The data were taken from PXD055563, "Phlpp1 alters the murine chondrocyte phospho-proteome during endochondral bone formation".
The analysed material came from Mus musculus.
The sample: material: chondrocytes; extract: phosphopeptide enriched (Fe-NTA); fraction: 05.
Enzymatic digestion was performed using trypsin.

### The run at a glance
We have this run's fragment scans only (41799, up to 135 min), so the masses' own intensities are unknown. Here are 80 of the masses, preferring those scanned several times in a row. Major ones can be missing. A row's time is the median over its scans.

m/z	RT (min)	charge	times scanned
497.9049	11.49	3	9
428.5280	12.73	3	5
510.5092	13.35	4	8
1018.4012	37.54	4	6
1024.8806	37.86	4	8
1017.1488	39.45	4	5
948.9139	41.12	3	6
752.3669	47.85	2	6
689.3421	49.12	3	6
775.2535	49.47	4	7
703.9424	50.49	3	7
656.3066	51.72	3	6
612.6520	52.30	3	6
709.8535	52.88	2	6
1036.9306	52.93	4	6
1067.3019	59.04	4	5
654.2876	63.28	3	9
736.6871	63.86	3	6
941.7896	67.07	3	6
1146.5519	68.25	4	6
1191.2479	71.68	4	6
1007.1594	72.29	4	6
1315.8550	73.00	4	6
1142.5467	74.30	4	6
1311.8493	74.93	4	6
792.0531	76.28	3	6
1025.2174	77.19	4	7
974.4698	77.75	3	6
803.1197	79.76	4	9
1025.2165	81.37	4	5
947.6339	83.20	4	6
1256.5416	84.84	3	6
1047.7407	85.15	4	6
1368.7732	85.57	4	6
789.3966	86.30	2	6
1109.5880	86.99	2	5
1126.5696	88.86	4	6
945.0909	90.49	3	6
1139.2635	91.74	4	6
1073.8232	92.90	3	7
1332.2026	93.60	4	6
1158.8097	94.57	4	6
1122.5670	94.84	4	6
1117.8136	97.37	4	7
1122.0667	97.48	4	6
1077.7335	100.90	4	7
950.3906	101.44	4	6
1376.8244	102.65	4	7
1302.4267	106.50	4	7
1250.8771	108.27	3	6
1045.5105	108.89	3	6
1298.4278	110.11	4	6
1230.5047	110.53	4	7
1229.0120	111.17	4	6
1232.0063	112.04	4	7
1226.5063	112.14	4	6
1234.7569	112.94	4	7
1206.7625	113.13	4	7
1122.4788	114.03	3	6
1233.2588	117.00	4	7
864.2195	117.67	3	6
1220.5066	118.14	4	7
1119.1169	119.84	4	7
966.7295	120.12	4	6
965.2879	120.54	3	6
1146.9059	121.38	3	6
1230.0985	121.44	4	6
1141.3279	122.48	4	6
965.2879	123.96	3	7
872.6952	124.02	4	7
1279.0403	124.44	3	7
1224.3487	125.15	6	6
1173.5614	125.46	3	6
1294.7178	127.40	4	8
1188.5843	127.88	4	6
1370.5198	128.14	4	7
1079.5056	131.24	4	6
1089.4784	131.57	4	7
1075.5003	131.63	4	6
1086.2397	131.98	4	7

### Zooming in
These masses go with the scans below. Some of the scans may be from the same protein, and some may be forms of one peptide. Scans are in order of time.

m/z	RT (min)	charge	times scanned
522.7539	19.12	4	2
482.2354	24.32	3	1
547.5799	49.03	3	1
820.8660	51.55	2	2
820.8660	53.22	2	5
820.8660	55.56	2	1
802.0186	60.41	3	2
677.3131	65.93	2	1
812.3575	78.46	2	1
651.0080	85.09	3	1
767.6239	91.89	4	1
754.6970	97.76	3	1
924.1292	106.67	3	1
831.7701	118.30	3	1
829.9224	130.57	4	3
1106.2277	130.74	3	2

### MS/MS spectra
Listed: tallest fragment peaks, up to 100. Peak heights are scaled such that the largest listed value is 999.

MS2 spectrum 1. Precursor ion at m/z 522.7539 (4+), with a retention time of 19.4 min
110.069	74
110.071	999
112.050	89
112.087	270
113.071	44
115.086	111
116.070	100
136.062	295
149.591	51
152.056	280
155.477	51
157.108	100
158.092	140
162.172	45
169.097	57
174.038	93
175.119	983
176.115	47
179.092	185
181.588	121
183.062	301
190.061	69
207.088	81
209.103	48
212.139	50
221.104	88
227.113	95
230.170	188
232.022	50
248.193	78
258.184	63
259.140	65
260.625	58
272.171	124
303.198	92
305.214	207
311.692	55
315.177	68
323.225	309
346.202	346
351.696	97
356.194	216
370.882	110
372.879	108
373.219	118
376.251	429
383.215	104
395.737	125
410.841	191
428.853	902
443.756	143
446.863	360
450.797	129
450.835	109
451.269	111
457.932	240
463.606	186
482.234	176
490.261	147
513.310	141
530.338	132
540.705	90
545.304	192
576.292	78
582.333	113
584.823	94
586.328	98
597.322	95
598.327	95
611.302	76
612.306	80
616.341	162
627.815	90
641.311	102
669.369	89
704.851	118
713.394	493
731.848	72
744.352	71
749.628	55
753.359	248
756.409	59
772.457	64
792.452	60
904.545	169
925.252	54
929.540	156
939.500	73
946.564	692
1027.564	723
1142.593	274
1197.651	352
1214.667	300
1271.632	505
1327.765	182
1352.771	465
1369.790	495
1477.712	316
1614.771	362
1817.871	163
Sequence: [+304.2071]-AHS[+79.9663]HEDASRPAATPTR 99%
From: Signal-induced proliferation-associated protein 1 (Sipa1, P46062)
Ion assignments:
- imm(H), 110.071
- imm(R-NH3), 112.087
- y(1)-H2O, 157.108
- y(1)-NH3, 158.092
- y(1), 175.119
- y(2)-NH3, 259.140
- whole tag, 305.214
- internal-ASR, 315.177
- y(3)-NH3, 356.194
- y(3), 373.219
- b(1), 376.251
- b(6)-H3PO4²⁺, 482.234
- b(2), 513.310
- y(5), 545.304
- b(3)-H3PO4, 582.333
- y(6)-H2O, 598.327
- y(6), 616.341
- y(13)²⁺, 704.851
- y(7), 713.394
- y(9)-NH3, 939.500
- y(10), 1027.564
- y(11), 1142.593
- y(12), 1271.632
- y(14)-H3PO4, 1477.712
- y(15)-H3PO4, 1614.771

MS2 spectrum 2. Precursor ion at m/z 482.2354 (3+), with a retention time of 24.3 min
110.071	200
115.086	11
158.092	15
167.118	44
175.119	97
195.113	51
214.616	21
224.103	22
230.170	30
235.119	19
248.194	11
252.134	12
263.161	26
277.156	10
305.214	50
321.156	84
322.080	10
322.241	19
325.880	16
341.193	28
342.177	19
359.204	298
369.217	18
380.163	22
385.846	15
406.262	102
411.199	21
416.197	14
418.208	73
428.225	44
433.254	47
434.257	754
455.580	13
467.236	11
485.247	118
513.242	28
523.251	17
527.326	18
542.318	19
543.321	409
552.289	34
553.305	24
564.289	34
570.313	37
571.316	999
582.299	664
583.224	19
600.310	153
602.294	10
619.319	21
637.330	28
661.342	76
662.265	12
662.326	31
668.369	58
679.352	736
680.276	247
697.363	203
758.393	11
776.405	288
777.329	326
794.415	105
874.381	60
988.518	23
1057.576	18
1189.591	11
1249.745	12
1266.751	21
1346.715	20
Sequence: [+304.2071]-EHPPPGS[+79.9663]PSR 99%
From: Bromodomain-containing protein 9 (Brd9, Q3UQU0)
Ion assignments:
- imm(H), 110.071
- y(1)-NH3, 158.092
- internal-PP-CO, 167.118
- y(1), 175.119
- internal-PP, 195.113
- y(4)-H3PO4²⁺, 214.616
- internal-HP, 235.119
- internal-PPG, 252.134
- b(2)-H2O²⁺, 277.156
- whole tag, 305.214
- internal-PGS[+79.9663], 322.080
- y(3)-H2O, 341.193
- y(3)-NH3, 342.177
- y(3), 359.204
- y(7)-H2O²⁺, 380.163
- a(1), 406.262
- y(4)-H3PO4, 428.225
- b(1), 434.257
- y(5)-H3PO4, 485.247
- a(2), 543.321
- b(2)-H2O, 553.305
- b(2), 571.316
- y(6)-H3PO4, 582.299
- y(5), 583.224
- y(6)-H2O, 662.265
- b(3), 668.369
- y(7)-H3PO4, 679.352
- y(6), 680.276
- y(8)-H3PO4, 776.405
- y(7), 777.329
- y(8), 874.381
- b(7)-H3PO4, 988.518

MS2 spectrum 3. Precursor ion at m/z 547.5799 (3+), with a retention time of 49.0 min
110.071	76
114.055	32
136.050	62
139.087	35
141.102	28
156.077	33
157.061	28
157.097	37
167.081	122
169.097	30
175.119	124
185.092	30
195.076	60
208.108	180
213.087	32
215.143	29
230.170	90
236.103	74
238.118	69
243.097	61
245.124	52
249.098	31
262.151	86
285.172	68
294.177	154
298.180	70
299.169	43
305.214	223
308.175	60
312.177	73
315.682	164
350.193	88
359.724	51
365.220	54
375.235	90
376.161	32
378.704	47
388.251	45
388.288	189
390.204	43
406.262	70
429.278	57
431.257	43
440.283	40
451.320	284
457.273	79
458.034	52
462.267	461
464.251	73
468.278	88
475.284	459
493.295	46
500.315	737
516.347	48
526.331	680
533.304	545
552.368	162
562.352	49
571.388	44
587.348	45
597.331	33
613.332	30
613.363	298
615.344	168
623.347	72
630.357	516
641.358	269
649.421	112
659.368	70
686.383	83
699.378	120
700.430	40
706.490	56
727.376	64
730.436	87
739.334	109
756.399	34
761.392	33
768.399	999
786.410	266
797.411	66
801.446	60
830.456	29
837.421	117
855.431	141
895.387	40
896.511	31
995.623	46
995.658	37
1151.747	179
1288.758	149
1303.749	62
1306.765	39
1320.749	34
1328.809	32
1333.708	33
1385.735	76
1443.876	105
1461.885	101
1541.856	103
Sequence: [+304.2071]-TS[+79.9663]PSSS[+79.9663]PASLSR 70%; or [+304.2071]-TSPS[+79.9663]SS[+79.9663]PASLSR 25%
The fragments leave the site open.
From: Choline-phosphate cytidylyltransferase A (Pcyt1a, P49586)
Ion assignments, assuming the first:
- y(1), 175.119
- y(2)-NH3, 245.124
- y(2), 262.151
- whole tag, 305.214
- y(6)²⁺, 315.682
- y(7)-H3PO4²⁺, 350.193
- y(3), 375.235
- b(1), 406.262
- y(4), 462.267
- b(2)-H3PO4, 475.284
- y(5), 533.304
- y(6)-NH3, 613.332
- y(6), 630.357
- b(4)-H3PO4, 659.368
- y(7)-H3PO4, 699.378
- b(4)-H2O, 739.334
- y(8)-H3PO4, 786.410

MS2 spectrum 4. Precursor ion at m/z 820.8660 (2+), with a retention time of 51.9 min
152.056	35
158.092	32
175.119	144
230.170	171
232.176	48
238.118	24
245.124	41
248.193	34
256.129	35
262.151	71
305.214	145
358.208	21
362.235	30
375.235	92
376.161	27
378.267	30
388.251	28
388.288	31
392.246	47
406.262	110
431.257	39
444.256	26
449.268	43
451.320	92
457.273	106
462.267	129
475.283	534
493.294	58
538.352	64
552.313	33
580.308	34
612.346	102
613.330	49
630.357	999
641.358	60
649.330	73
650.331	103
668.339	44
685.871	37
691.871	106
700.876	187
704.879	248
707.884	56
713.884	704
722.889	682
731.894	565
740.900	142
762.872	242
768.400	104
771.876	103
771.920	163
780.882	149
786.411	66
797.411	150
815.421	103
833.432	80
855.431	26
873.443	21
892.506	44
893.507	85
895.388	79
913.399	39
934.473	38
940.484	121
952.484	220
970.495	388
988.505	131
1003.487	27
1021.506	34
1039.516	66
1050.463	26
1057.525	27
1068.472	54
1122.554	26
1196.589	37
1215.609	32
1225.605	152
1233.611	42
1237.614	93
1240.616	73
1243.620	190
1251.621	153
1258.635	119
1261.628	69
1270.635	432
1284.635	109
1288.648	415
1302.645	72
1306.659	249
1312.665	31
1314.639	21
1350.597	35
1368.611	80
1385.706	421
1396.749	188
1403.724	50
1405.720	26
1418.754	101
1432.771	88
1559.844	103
Sequence: [+304.2071]-TS[+79.9663]PSSS[+79.9663]PASLSR 85%; or [+304.2071]-TS[+79.9663]PSS[+79.9663]SPASLSR 15%
The fragments leave the site open.
From: Choline-phosphate cytidylyltransferase A (Pcyt1a, P49586)
Ion assignments, assuming the first:
- y(1)-NH3, 158.092
- y(1), 175.119
- internal-PAS-H2O, 238.118
- y(2)-NH3, 245.124
- internal-PAS, 256.129
- y(2), 262.151
- whole tag, 305.214
- y(3)-NH3, 358.208
- y(3), 375.235
- a(1), 378.267
- b(1), 406.262
- y(4)-H2O, 444.256
- y(4), 462.267
- b(2)-H3PO4, 475.283
- y(6)-H2O, 612.346
- y(6)-NH3, 613.330
- y(6), 630.357
- p-H3PO4²⁺, 771.876
- y(8)-H3PO4, 786.411
- y(9)-H3PO4, 873.443
- b(6)-H3PO4, 913.399
- y(10)-H3PO4, 970.495
- y(10)-H2O, 1050.463
- y(10), 1068.472

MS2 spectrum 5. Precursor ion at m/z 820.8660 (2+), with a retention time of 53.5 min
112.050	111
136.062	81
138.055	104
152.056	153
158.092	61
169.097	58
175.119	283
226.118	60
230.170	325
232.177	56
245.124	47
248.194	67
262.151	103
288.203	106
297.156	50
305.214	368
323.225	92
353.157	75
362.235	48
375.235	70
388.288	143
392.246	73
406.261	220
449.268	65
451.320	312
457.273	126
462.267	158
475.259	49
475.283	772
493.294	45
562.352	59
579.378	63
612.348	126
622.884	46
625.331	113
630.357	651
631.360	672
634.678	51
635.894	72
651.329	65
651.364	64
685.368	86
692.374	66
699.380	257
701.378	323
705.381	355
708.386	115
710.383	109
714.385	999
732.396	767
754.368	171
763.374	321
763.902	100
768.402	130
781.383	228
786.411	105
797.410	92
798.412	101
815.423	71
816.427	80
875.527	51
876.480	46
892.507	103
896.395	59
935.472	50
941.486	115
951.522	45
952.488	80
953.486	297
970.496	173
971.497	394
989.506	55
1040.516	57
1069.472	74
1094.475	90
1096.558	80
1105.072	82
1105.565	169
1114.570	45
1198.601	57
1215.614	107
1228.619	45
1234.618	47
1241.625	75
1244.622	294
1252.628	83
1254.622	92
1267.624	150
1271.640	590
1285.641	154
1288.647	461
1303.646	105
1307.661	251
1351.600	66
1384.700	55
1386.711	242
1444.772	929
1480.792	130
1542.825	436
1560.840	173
The same precursor as scan 4, but 2 min later. The peaks in common include scan 4's b(1), y(1), y(2), y(3), y(4) and y(6).
Sequence: [+304.2071]-TS[+79.9663]PSSS[+79.9663]PASLSR 90%
From: Choline-phosphate cytidylyltransferase A (Pcyt1a, P49586)
Ion assignments:
- y(1)-NH3, 158.092
- y(1), 175.119
- y(2)-NH3, 245.124
- y(2), 262.151
- whole tag, 305.214
- y(3), 375.235
- b(1), 406.261
- y(4), 462.267
- b(2)-H3PO4, 475.283
- y(6)-H2O, 612.348
- y(6), 630.357
- y(7)-H3PO4, 699.380
- y(8)-H3PO4, 786.411
- y(10)-H3PO4, 970.496

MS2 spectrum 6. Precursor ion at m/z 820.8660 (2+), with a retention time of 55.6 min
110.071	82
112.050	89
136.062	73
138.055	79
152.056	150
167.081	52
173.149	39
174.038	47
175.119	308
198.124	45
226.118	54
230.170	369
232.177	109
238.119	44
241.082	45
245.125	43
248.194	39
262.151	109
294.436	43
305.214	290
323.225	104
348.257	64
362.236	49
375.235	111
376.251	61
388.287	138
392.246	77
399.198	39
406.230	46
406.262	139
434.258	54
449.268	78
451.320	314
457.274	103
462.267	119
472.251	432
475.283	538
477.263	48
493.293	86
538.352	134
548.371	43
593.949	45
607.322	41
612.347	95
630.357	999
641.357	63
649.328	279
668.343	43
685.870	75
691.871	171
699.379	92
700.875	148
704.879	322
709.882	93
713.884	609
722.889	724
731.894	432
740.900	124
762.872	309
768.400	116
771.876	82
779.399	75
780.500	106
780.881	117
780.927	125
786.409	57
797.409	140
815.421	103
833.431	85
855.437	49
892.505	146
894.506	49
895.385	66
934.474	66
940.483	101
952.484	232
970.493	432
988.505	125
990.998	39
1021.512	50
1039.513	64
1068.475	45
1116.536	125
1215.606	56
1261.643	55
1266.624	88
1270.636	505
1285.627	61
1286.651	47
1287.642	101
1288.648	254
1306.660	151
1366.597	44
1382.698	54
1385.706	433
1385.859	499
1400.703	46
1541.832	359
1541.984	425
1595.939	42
Same precursor as scan 4, but 4 min later. Recurring here: scan 4's b(1), y(1), y(2), y(3), y(4), y(6) and y(10).
Sequence: [+304.2071]-TS[+79.9663]PSSS[+79.9663]PASLSR 90%
From: Choline-phosphate cytidylyltransferase A (Pcyt1a, P49586)
Ion assignments:
- y(1), 175.119
- y(2)-NH3, 245.125
- y(2), 262.151
- whole tag, 305.214
- y(3), 375.235
- b(1), 406.262
- y(4), 462.267
- b(2)-H3PO4, 475.283
- y(6)-H2O, 612.347
- y(6), 630.357
- y(7)-H3PO4, 699.379
- p-H3PO4²⁺, 771.876
- y(8)-H3PO4, 786.409
- y(10)-H3PO4, 970.493
- y(10), 1068.475

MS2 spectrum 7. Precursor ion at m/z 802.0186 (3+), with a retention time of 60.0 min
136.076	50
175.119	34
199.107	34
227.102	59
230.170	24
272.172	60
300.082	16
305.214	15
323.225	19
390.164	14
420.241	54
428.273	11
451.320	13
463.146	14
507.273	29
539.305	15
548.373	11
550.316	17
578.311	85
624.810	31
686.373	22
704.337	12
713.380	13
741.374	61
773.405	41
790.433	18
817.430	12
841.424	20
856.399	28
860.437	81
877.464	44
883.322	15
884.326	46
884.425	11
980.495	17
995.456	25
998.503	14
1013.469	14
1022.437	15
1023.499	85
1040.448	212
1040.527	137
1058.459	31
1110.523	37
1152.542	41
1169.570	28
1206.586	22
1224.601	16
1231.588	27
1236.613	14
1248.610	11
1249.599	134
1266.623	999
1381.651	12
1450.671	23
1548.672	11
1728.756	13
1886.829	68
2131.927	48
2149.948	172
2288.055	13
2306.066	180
Sequence: [+304.2071]-DSAYDS[+79.9663]DPEYSSFQRPR 99%
From: Spermatogenesis-associated protein 6 (Spata6, Q3U6K5)
Ion assignments:
- imm(Y), 136.076
- y(1), 175.119
- internal-PE-CO, 199.107
- internal-PE, 227.102
- y(2), 272.172
- whole tag, 305.214
- internal-PEY, 390.164
- b(1), 420.241
- y(3), 428.273
- b(2), 507.273
- y(4)-NH3, 539.305
- a(3), 550.316
- b(3), 578.311
- y(10)-H2O²⁺, 624.810
- y(5)-NH3, 686.373
- a(4), 713.380
- b(4), 741.374
- y(6)-NH3, 773.405
- y(6), 790.433
- b(5), 856.399
- y(7)-NH3, 860.437
- y(7), 877.464
- y(8)-NH3, 1023.499
- b(7)-H3PO4, 1040.448
- y(8), 1040.527
- y(9)-NH3, 1152.542
- y(9), 1169.570
- y(10)-H2O, 1248.610
- y(10)-NH3, 1249.599
- y(10), 1266.623
- y(11), 1381.651
- y(12)-H3PO4, 1450.671
- y(14)-H3PO4, 1728.756
- y(16)-H3PO4, 1886.829

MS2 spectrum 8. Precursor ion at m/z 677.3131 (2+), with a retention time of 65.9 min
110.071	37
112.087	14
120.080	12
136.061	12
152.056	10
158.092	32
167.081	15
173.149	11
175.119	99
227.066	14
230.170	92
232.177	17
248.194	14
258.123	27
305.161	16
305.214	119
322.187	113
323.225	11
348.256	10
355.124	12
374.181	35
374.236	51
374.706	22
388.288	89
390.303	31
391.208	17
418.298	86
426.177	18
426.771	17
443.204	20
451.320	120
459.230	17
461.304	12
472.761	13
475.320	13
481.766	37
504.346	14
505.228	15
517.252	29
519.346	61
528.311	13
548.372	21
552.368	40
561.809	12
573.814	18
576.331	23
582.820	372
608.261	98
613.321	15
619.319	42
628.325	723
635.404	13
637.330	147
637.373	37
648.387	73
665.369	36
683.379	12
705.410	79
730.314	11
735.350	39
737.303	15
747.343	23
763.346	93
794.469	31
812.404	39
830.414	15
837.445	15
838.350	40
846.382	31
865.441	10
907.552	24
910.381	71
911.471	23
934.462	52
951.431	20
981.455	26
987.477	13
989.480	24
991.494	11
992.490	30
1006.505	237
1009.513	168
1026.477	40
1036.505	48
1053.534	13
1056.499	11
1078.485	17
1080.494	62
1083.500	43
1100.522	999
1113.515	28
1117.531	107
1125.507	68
Sequence: [+304.2071]-LTEGC[+57.0215]S[+79.9663]FR 99%
From: Small ribosomal subunit protein eS27 (Rps27, Q6ZWU9) (or a close relative)
Ion assignments:
- imm(R-NH3), 112.087
- imm(F), 120.080
- y(1)-NH3, 158.092
- y(1), 175.119
- y(2)-NH3, 305.161
- whole tag, 305.214
- y(2), 322.187
- a(1), 390.303
- y(3)-H3PO4, 391.208
- b(1), 418.298
- b(2), 519.346
- y(5)-H3PO4, 608.261
- p-H3PO4²⁺, 628.325
- b(3), 648.387
- b(4), 705.410
- y(6)-H3PO4, 737.303
- a(5), 837.445
- y(7)-H3PO4, 838.350
- b(5), 865.441
- b(6)-H3PO4, 934.462

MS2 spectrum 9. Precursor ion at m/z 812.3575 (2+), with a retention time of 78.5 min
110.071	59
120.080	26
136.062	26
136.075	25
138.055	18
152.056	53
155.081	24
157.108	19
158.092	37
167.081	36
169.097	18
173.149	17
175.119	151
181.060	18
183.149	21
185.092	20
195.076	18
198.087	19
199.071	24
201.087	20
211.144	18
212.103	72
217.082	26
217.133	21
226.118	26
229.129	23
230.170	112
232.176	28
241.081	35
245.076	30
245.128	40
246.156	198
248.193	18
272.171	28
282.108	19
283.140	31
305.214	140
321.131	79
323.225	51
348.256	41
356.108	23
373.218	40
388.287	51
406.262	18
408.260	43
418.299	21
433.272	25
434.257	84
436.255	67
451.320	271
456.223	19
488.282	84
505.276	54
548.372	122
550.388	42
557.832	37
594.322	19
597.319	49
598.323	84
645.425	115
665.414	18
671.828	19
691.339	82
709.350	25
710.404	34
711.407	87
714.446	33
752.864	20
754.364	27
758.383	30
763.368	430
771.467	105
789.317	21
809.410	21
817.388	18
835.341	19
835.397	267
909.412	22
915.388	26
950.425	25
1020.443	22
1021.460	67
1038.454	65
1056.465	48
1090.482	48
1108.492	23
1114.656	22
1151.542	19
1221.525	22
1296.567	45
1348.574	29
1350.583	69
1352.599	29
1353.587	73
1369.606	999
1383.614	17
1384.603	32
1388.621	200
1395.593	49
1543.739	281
Sequence: [+304.2071]-MS[+79.9663]ADMSEIEAR 99%
From: Mitogen-activated protein kinase kinase kinase 7 (Map3k7, Q62073)
Ion assignments:
- y(1)-H2O, 157.108
- y(1)-NH3, 158.092
- y(1), 175.119
- y(2)-NH3, 229.129
- y(2), 246.156
- whole tag, 305.214
- a(1), 408.260
- b(1), 436.255
- y(4), 488.282
- b(2)-H3PO4, 505.276
- b(4)-H3PO4, 691.339
- p-H3PO4²⁺, 763.368
- b(4), 789.317
- y(7)-H2O, 817.388
- y(7), 835.397
- b(6)-H3PO4, 909.412
- y(8), 950.425
- y(9), 1021.460
- b(7)-H3PO4, 1038.454
- y(10)-H3PO4, 1090.482
- b(8)-H3PO4, 1151.542

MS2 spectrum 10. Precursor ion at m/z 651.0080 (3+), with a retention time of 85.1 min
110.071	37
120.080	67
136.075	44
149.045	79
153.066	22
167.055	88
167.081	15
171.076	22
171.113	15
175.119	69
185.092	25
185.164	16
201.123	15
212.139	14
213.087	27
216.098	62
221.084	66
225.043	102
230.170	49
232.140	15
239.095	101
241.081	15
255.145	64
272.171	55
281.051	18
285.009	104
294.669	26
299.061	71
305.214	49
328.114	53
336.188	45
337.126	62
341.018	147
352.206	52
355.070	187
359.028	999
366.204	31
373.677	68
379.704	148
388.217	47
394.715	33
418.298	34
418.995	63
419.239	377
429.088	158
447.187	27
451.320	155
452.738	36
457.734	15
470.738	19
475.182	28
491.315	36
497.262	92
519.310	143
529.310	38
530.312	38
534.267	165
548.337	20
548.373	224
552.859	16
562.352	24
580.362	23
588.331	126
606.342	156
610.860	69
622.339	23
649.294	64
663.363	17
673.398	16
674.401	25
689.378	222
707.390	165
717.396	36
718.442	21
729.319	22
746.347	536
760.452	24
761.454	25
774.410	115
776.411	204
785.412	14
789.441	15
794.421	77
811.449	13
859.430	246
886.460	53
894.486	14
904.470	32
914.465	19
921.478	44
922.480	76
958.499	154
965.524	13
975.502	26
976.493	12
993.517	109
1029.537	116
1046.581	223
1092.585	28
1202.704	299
Sequence: [+304.2071]-DVSTSQAVLPDDFPR 99%
From: Insulin-like growth factor 2 (Igf2, P09535)
Ion assignments:
- imm(F), 120.080
- internal-AV, 171.113
- y(1), 175.119
- internal-PD-CO, 185.092
- internal-PD, 213.087
- internal-SQ, 216.098
- y(2)-NH3, 255.145
- y(2), 272.171
- whole tag, 305.214
- internal-PDD, 328.114
- y(6)²⁺, 373.677
- y(3), 419.239
- internal-PDDF, 475.182
- a(2), 491.315
- b(2), 519.310
- y(4), 534.267
- b(3)-H2O, 588.331
- b(3), 606.342
- y(5), 649.294
- b(4)-H2O, 689.378
- b(4), 707.390
- y(6)-NH3, 729.319
- y(6), 746.347
- b(5)-H2O, 776.411
- b(5), 794.421
- y(7), 859.430
- a(6), 894.486
- b(6)-H2O, 904.470
- b(6), 922.480
- y(8), 958.499
- a(7), 965.524
- b(7)-H2O, 975.502
- b(7)-NH3, 976.493
- b(7), 993.517
- y(9), 1029.537
- b(8), 1092.585

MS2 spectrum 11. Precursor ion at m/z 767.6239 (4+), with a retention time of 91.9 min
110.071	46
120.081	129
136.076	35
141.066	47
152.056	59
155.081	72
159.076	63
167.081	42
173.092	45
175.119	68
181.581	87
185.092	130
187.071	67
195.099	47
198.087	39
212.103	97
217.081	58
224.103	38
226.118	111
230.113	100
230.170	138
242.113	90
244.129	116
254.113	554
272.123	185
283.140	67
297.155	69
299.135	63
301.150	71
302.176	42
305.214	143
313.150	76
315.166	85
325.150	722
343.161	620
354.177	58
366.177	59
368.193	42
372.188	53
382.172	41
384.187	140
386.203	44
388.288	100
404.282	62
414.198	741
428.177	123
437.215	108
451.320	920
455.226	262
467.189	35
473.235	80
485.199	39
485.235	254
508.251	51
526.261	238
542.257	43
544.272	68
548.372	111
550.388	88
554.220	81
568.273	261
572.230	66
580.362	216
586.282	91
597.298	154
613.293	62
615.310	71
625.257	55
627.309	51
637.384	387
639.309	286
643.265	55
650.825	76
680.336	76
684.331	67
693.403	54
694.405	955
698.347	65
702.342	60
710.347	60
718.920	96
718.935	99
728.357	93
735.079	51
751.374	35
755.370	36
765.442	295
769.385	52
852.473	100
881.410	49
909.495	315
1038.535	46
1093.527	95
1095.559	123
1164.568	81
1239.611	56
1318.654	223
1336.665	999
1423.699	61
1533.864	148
Sequence: [+42.0106]-AASAAATAAASAATAASAASGSPGSGEGSAGGEK[+304.2071] 99%
From: Transcription intermediary factor 1-beta (Trim28, Q62318)
Ion assignments:
- internal-AS-H2O, 141.066
- internal-PG, 155.081
- internal-AS, 159.076
- b(2)-H2O, 167.081
- internal-AT, 173.092
- b(2), 185.092
- internal-GE, 187.071
- internal-ASA-H2O, 212.103
- internal-GSP-H2O, 224.103
- internal-ASA, 230.113
- internal-GSP, 242.113
- a(3), 244.129
- b(3)-H2O, 254.113
- b(3), 272.123
- internal-GSPG, 299.135
- internal-ASAA, 301.150
- whole tag, 305.214
- a(4), 315.166
- b(4)-H2O, 325.150
- b(4), 343.161
- a(5), 386.203
- b(5), 414.198
- internal-PGSGE, 428.177
- y(1), 451.320
- internal-PGSGEG, 485.199
- b(6), 485.235
- b(7)-H2O, 568.273
- y(2), 580.362
- b(7), 586.282
- y(3), 637.384
- b(8)-H2O, 639.309
- y(4), 694.405
- b(9)-H2O, 710.347
- b(9), 728.357
- y(5), 765.442
- y(6), 852.473
- y(7), 909.495
- y(8), 1038.535
- y(9), 1095.559
- y(11), 1239.611
- y(12)-H2O, 1318.654
- y(12), 1336.665
- y(13), 1423.699

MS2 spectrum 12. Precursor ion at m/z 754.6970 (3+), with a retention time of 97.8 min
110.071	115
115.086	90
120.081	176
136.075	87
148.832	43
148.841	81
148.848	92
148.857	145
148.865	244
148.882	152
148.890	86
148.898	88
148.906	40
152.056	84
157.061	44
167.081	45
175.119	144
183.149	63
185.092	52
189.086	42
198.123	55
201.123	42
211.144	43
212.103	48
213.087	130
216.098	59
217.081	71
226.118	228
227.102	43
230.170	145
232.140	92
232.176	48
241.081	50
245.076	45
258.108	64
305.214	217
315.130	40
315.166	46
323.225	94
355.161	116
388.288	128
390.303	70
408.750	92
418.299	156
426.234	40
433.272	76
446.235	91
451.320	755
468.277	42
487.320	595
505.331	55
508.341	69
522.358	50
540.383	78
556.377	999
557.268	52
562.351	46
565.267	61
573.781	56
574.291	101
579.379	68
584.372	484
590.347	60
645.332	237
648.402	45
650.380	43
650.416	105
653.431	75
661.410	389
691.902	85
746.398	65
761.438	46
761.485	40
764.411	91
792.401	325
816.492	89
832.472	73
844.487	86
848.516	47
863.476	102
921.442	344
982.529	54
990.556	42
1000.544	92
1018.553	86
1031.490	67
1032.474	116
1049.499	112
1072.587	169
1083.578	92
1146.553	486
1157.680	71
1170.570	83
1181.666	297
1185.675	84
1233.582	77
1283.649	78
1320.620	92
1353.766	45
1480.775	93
Sequence: [+304.2071]-LS[+79.9663]PPYSSPQEFAQDVGR 95%
From: Transcription intermediary factor 1-beta (Trim28, Q62318)
Ion assignments:
- imm(F), 120.081
- imm(Y), 136.075
- y(1), 175.119
- y(2), 232.140
- whole tag, 305.214
- internal-AQD, 315.130
- internal-PQE, 355.161
- a(1), 390.303
- b(1), 418.299
- y(4), 446.235
- b(2)-H3PO4, 487.320
- y(5)-NH3, 557.268
- y(10)-NH3²⁺, 565.267
- y(10)²⁺, 573.781
- y(5), 574.291
- b(3)-H3PO4, 584.372
- y(6), 645.332
- y(7), 792.401
- b(5)-H3PO4, 844.487
- y(8), 921.442
- b(7)-H3PO4, 1018.553
- y(9)-H2O, 1031.490
- y(9)-NH3, 1032.474
- y(9), 1049.499
- y(10), 1146.553
- y(11), 1233.582
- y(12), 1320.620

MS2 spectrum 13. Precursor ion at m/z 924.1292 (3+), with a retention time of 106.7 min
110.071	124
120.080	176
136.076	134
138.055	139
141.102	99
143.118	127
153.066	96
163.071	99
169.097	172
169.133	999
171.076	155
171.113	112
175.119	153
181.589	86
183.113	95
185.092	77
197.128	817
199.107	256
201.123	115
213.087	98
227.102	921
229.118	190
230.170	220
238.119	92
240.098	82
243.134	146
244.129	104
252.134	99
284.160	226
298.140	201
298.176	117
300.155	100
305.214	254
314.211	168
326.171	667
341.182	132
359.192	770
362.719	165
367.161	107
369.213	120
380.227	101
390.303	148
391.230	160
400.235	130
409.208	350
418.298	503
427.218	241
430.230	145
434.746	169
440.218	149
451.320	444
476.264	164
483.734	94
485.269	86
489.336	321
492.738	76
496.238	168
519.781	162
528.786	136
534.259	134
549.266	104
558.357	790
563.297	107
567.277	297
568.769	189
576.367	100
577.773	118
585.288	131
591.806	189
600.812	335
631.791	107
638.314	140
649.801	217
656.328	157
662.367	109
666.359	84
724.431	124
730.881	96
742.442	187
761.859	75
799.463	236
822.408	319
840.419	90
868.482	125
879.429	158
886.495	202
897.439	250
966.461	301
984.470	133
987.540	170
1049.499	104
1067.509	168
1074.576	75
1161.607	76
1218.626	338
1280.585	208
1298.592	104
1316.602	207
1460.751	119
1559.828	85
Sequence: [+304.2071]-LAS[+79.9663]PSGSTSSGLEVVAPEVTSAPVSG 99%
From: Transcription intermediary factor 1-beta (Trim28, Q62318)
Ion assignments:
- y(2), 163.071
- y(3)-H2O, 244.129
- internal-PVS, 284.160
- internal-APE, 298.140
- internal-GLE, 300.155
- whole tag, 305.214
- internal-PEV, 326.171
- y(4)-H2O, 341.182
- y(4), 359.192
- a(1), 390.303
- b(1), 418.298
- internal-PEVT, 427.218
- y(5), 430.230
- b(2), 489.336
- b(3)-H3PO4, 558.357
- internal-PEVTSA, 585.288
- b(3), 656.328
- b(5)-H3PO4, 742.442
- b(6)-H3PO4, 799.463
- b(5)-H2O, 822.408
- b(5), 840.419
- b(6)-H2O, 879.429
- b(7)-H3PO4, 886.495
- b(6), 897.439
- b(7)-H2O, 966.461
- b(7), 984.470
- b(8)-H3PO4, 987.540
- b(8)-H2O, 1067.509
- b(9)-H3PO4, 1074.576
- b(10)-H3PO4, 1161.607
- b(11)-H3PO4, 1218.626
- b(11)-H2O, 1298.592
- b(11), 1316.602
- b(13)-H3PO4, 1460.751
- b(14)-H3PO4, 1559.828

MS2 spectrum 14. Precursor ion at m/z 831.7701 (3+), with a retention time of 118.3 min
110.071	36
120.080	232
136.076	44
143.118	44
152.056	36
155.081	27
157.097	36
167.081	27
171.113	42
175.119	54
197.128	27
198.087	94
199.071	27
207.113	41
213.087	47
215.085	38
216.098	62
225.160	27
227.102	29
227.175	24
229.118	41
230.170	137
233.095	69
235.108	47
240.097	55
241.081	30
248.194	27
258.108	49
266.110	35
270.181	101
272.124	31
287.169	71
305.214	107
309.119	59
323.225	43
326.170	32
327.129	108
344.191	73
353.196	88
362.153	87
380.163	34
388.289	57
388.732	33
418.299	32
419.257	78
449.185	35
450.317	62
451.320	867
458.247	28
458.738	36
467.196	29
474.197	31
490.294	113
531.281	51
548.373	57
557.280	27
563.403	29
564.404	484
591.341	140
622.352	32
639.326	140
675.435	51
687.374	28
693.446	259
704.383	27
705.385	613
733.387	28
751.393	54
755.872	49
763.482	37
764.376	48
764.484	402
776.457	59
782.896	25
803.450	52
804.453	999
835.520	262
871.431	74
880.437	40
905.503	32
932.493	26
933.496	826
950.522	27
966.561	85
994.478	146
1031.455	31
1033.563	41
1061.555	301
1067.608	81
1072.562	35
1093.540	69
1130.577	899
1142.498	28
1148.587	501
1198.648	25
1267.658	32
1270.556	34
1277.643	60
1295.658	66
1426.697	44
Sequence: [+304.2071]-NATNVEQSFMTMAAEIK[+304.2071] 99%
From: Ras-related protein Rab-1A (Rab1a, P62821)
Ion assignments:
- imm(F), 120.080
- internal-TN-H2O, 198.087
- internal-SF-CO, 207.113
- internal-MT-H2O, 215.085
- internal-TN, 216.098
- internal-VE, 229.118
- internal-MT, 233.095
- internal-SF, 235.108
- internal-EQ-H2O, 240.097
- internal-EQ, 258.108
- internal-AAE, 272.124
- whole tag, 305.214
- internal-FMT-H2O, 362.153
- internal-FMT, 380.163
- b(1), 419.257
- y(1), 451.320
- internal-SFMT, 467.196
- b(2), 490.294
- y(2), 564.404
- b(3), 591.341
- y(3)-H2O, 675.435
- b(4)-H2O, 687.374
- y(3), 693.446
- b(4), 705.385
- y(4), 764.484
- a(5), 776.457
- b(5), 804.453
- y(5), 835.520
- a(6), 905.503
- b(6), 933.496
- y(6), 966.561
- a(7), 1033.563
- b(7), 1061.555
- y(7), 1067.608
- b(8)-H2O, 1130.577
- b(8), 1148.587
- y(8), 1198.648
- a(9), 1267.658
- b(9)-H2O, 1277.643
- b(9), 1295.658
- b(10), 1426.697

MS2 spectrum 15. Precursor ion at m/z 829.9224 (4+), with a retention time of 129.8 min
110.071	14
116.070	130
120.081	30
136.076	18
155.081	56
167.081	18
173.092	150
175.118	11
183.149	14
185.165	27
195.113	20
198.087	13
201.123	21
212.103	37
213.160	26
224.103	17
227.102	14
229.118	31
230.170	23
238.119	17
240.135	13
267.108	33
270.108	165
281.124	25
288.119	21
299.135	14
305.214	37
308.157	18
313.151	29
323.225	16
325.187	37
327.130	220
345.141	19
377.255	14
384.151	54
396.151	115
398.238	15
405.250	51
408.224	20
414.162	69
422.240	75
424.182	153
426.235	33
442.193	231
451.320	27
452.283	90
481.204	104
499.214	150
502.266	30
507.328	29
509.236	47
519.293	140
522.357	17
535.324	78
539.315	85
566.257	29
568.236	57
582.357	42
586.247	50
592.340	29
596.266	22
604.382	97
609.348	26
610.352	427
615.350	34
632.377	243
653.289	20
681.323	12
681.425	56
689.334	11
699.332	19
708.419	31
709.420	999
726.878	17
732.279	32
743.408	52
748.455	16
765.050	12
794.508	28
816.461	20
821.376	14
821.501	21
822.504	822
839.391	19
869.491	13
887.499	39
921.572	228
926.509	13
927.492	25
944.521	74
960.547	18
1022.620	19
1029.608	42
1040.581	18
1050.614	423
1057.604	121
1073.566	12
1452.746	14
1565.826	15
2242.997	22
Sequence: [+304.2071]-FSAVLVEPPPLNLPSAGLSS[+79.9663]QELSGPGDGP 35%; or [+304.2071]-FSAVLVEPPPLNLPSAGLS[+79.9663]SQELSGPGDGP 35%; or [+304.2071]-FSAVLVEPPPLNLPS[+79.9663]AGLSSQELSGPGDGP 25%
The fragments leave the site open.
From: Transcription intermediary factor 1-beta (Trim28, Q62318)
Ion assignments, assuming the first:
- y(1), 116.070
- imm(F), 120.081
- y(2)-H2O, 155.081
- y(2), 173.092
- internal-VL-CO, 185.165
- internal-PP, 195.113
- internal-LS, 201.123
- internal-GPG, 212.103
- internal-VL, 213.160
- internal-EP, 227.102
- internal-VE, 229.118
- y(3)-H2O, 270.108
- y(3), 288.119
- internal-SGPG, 299.135
- whole tag, 305.214
- internal-PSAG, 313.151
- internal-PLN, 325.187
- y(4)-H2O, 327.130
- y(4), 345.141
- internal-PPPL, 405.250
- internal-PPLN, 422.240
- y(5)-H2O, 424.182
- internal-PSAGL, 426.235
- y(5), 442.193
- b(1), 452.283
- y(6)-H2O, 481.204
- y(6), 499.214
- internal-PPPLN, 519.293
- internal-PPLNL, 535.324
- b(2), 539.315
- y(7)-H2O, 568.236
- a(3), 582.357
- y(7), 586.247
- b(3)-H2O, 592.340
- b(3), 610.352
- internal-PPPLNL, 632.377
- y(8)-H2O, 681.323
- a(4), 681.425
- y(8), 699.332
- b(4), 709.420
- a(5), 794.508
- b(5), 822.504
- b(6), 921.572
- a(7), 1022.620
- b(7), 1050.614

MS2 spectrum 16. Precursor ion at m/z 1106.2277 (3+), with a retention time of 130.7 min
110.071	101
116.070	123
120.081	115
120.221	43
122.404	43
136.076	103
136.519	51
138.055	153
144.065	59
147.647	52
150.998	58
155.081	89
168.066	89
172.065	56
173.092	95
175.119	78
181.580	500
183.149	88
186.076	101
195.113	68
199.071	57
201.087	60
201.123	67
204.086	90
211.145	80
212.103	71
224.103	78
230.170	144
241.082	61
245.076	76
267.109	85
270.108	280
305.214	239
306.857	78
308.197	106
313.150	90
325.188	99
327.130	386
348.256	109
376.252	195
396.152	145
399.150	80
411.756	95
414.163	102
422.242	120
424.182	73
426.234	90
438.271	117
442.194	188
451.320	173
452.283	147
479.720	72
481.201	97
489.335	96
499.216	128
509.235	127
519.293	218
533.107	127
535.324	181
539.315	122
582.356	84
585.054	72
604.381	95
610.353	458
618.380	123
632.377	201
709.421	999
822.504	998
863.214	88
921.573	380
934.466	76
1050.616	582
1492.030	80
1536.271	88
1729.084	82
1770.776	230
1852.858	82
Sequence: [+304.2071]-FSAVLVEPPPLNLPS[+79.9663]AGLSSQELSGPGDGP 30%; or [+304.2071]-FSAVLVEPPPLNLPSAGLS[+79.9663]SQELSGPGDGP 25%; or [+304.2071]-FSAVLVEPPPLNLPSAGLSS[+79.9663]QELSGPGDGP 25%; or [+304.2071]-FSAVLVEPPPLNLPSAGLSSQELS[+79.9663]GPGDGP 10%
The fragments leave the site open.
From: Transcription intermediary factor 1-beta (Trim28, Q62318)
Ion assignments, assuming the first:
- y(1), 116.070
- imm(F), 120.081
- y(2)-H2O, 155.081
- y(2), 173.092
- internal-PL-CO, 183.149
- internal-PP, 195.113
- internal-LS, 201.123
- internal-PL, 211.145
- internal-GPG, 212.103
- y(3)-H2O, 270.108
- whole tag, 305.214
- internal-PPL, 308.197
- internal-PLN, 325.188
- y(4)-H2O, 327.130
- internal-PPLN, 422.242
- y(5)-H2O, 424.182
- internal-PLNL, 438.271
- y(5), 442.194
- b(1), 452.283
- y(6)-H2O, 481.201
- y(6), 499.216
- internal-PPPLN, 519.293
- internal-PPLNL, 535.324
- b(2), 539.315
- a(3), 582.356
- b(3), 610.353
- internal-PPPLNL, 632.377
- b(4), 709.421
- b(5), 822.504
- b(6), 921.573
- b(7), 1050.616

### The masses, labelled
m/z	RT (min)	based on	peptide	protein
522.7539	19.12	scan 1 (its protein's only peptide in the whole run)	[+304.2071]-AHS[+79.9663]HEDASRPAATPTR	Sipa1 (rests on one peptide)
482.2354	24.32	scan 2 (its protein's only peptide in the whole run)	[+304.2071]-EHPPPGS[+79.9663]PSR	Brd9 (rests on one peptide)
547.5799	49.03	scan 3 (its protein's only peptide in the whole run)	[+304.2071]-TS[+79.9663]PSSS[+79.9663]PASLSR (site uncertain)	Pcyt1a (rests on one peptide)
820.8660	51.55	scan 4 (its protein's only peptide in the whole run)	[+304.2071]-TS[+79.9663]PSSS[+79.9663]PASLSR (site uncertain)	Pcyt1a (rests on one peptide)
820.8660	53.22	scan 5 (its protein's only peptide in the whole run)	[+304.2071]-TS[+79.9663]PSSS[+79.9663]PASLSR	Pcyt1a (rests on one peptide)
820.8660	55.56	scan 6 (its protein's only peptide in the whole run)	[+304.2071]-TS[+79.9663]PSSS[+79.9663]PASLSR	Pcyt1a (rests on one peptide)
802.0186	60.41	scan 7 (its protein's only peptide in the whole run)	[+304.2071]-DSAYDS[+79.9663]DPEYSSFQRPR	Spata6 (rests on one peptide)
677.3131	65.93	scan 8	[+304.2071]-LTEGC[+57.0215]S[+79.9663]FR	Rps27 (or a close relative)
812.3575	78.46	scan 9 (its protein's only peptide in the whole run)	[+304.2071]-MS[+79.9663]ADMSEIEAR	Map3k7 (rests on one peptide)
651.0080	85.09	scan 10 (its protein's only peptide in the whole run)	[+304.2071]-DVSTSQAVLPDDFPR	Igf2 (rests on one peptide)
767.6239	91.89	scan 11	[+42.0106]-AASAAATAAASAATAASAASGSPGSGEGSAGGEK[+304.2071]	Trim28
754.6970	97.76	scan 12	[+304.2071]-LS[+79.9663]PPYSSPQEFAQDVGR	Trim28
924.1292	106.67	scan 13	[+304.2071]-LAS[+79.9663]PSGSTSSGLEVVAPEVTSAPVSG	Trim28
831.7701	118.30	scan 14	[+304.2071]-NATNVEQSFMTMAAEIK[+304.2071]	Rab1a
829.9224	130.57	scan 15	[+304.2071]-FSAVLVEPPPLNLPSAGLSS[+79.9663]QELSGPGDGP (site uncertain)	Trim28
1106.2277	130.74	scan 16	[+304.2071]-FSAVLVEPPPLNLPS[+79.9663]AGLSSQELSGPGDGP (site uncertain)	Trim28

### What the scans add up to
- Scans 11, 12, 13, 15 and 16: 4 peptides of Transcription intermediary factor 1-beta (Trim28, Q62318). These scans cover residues 2-35, 592-617, 751-767 and 805-834 of its 834 residues.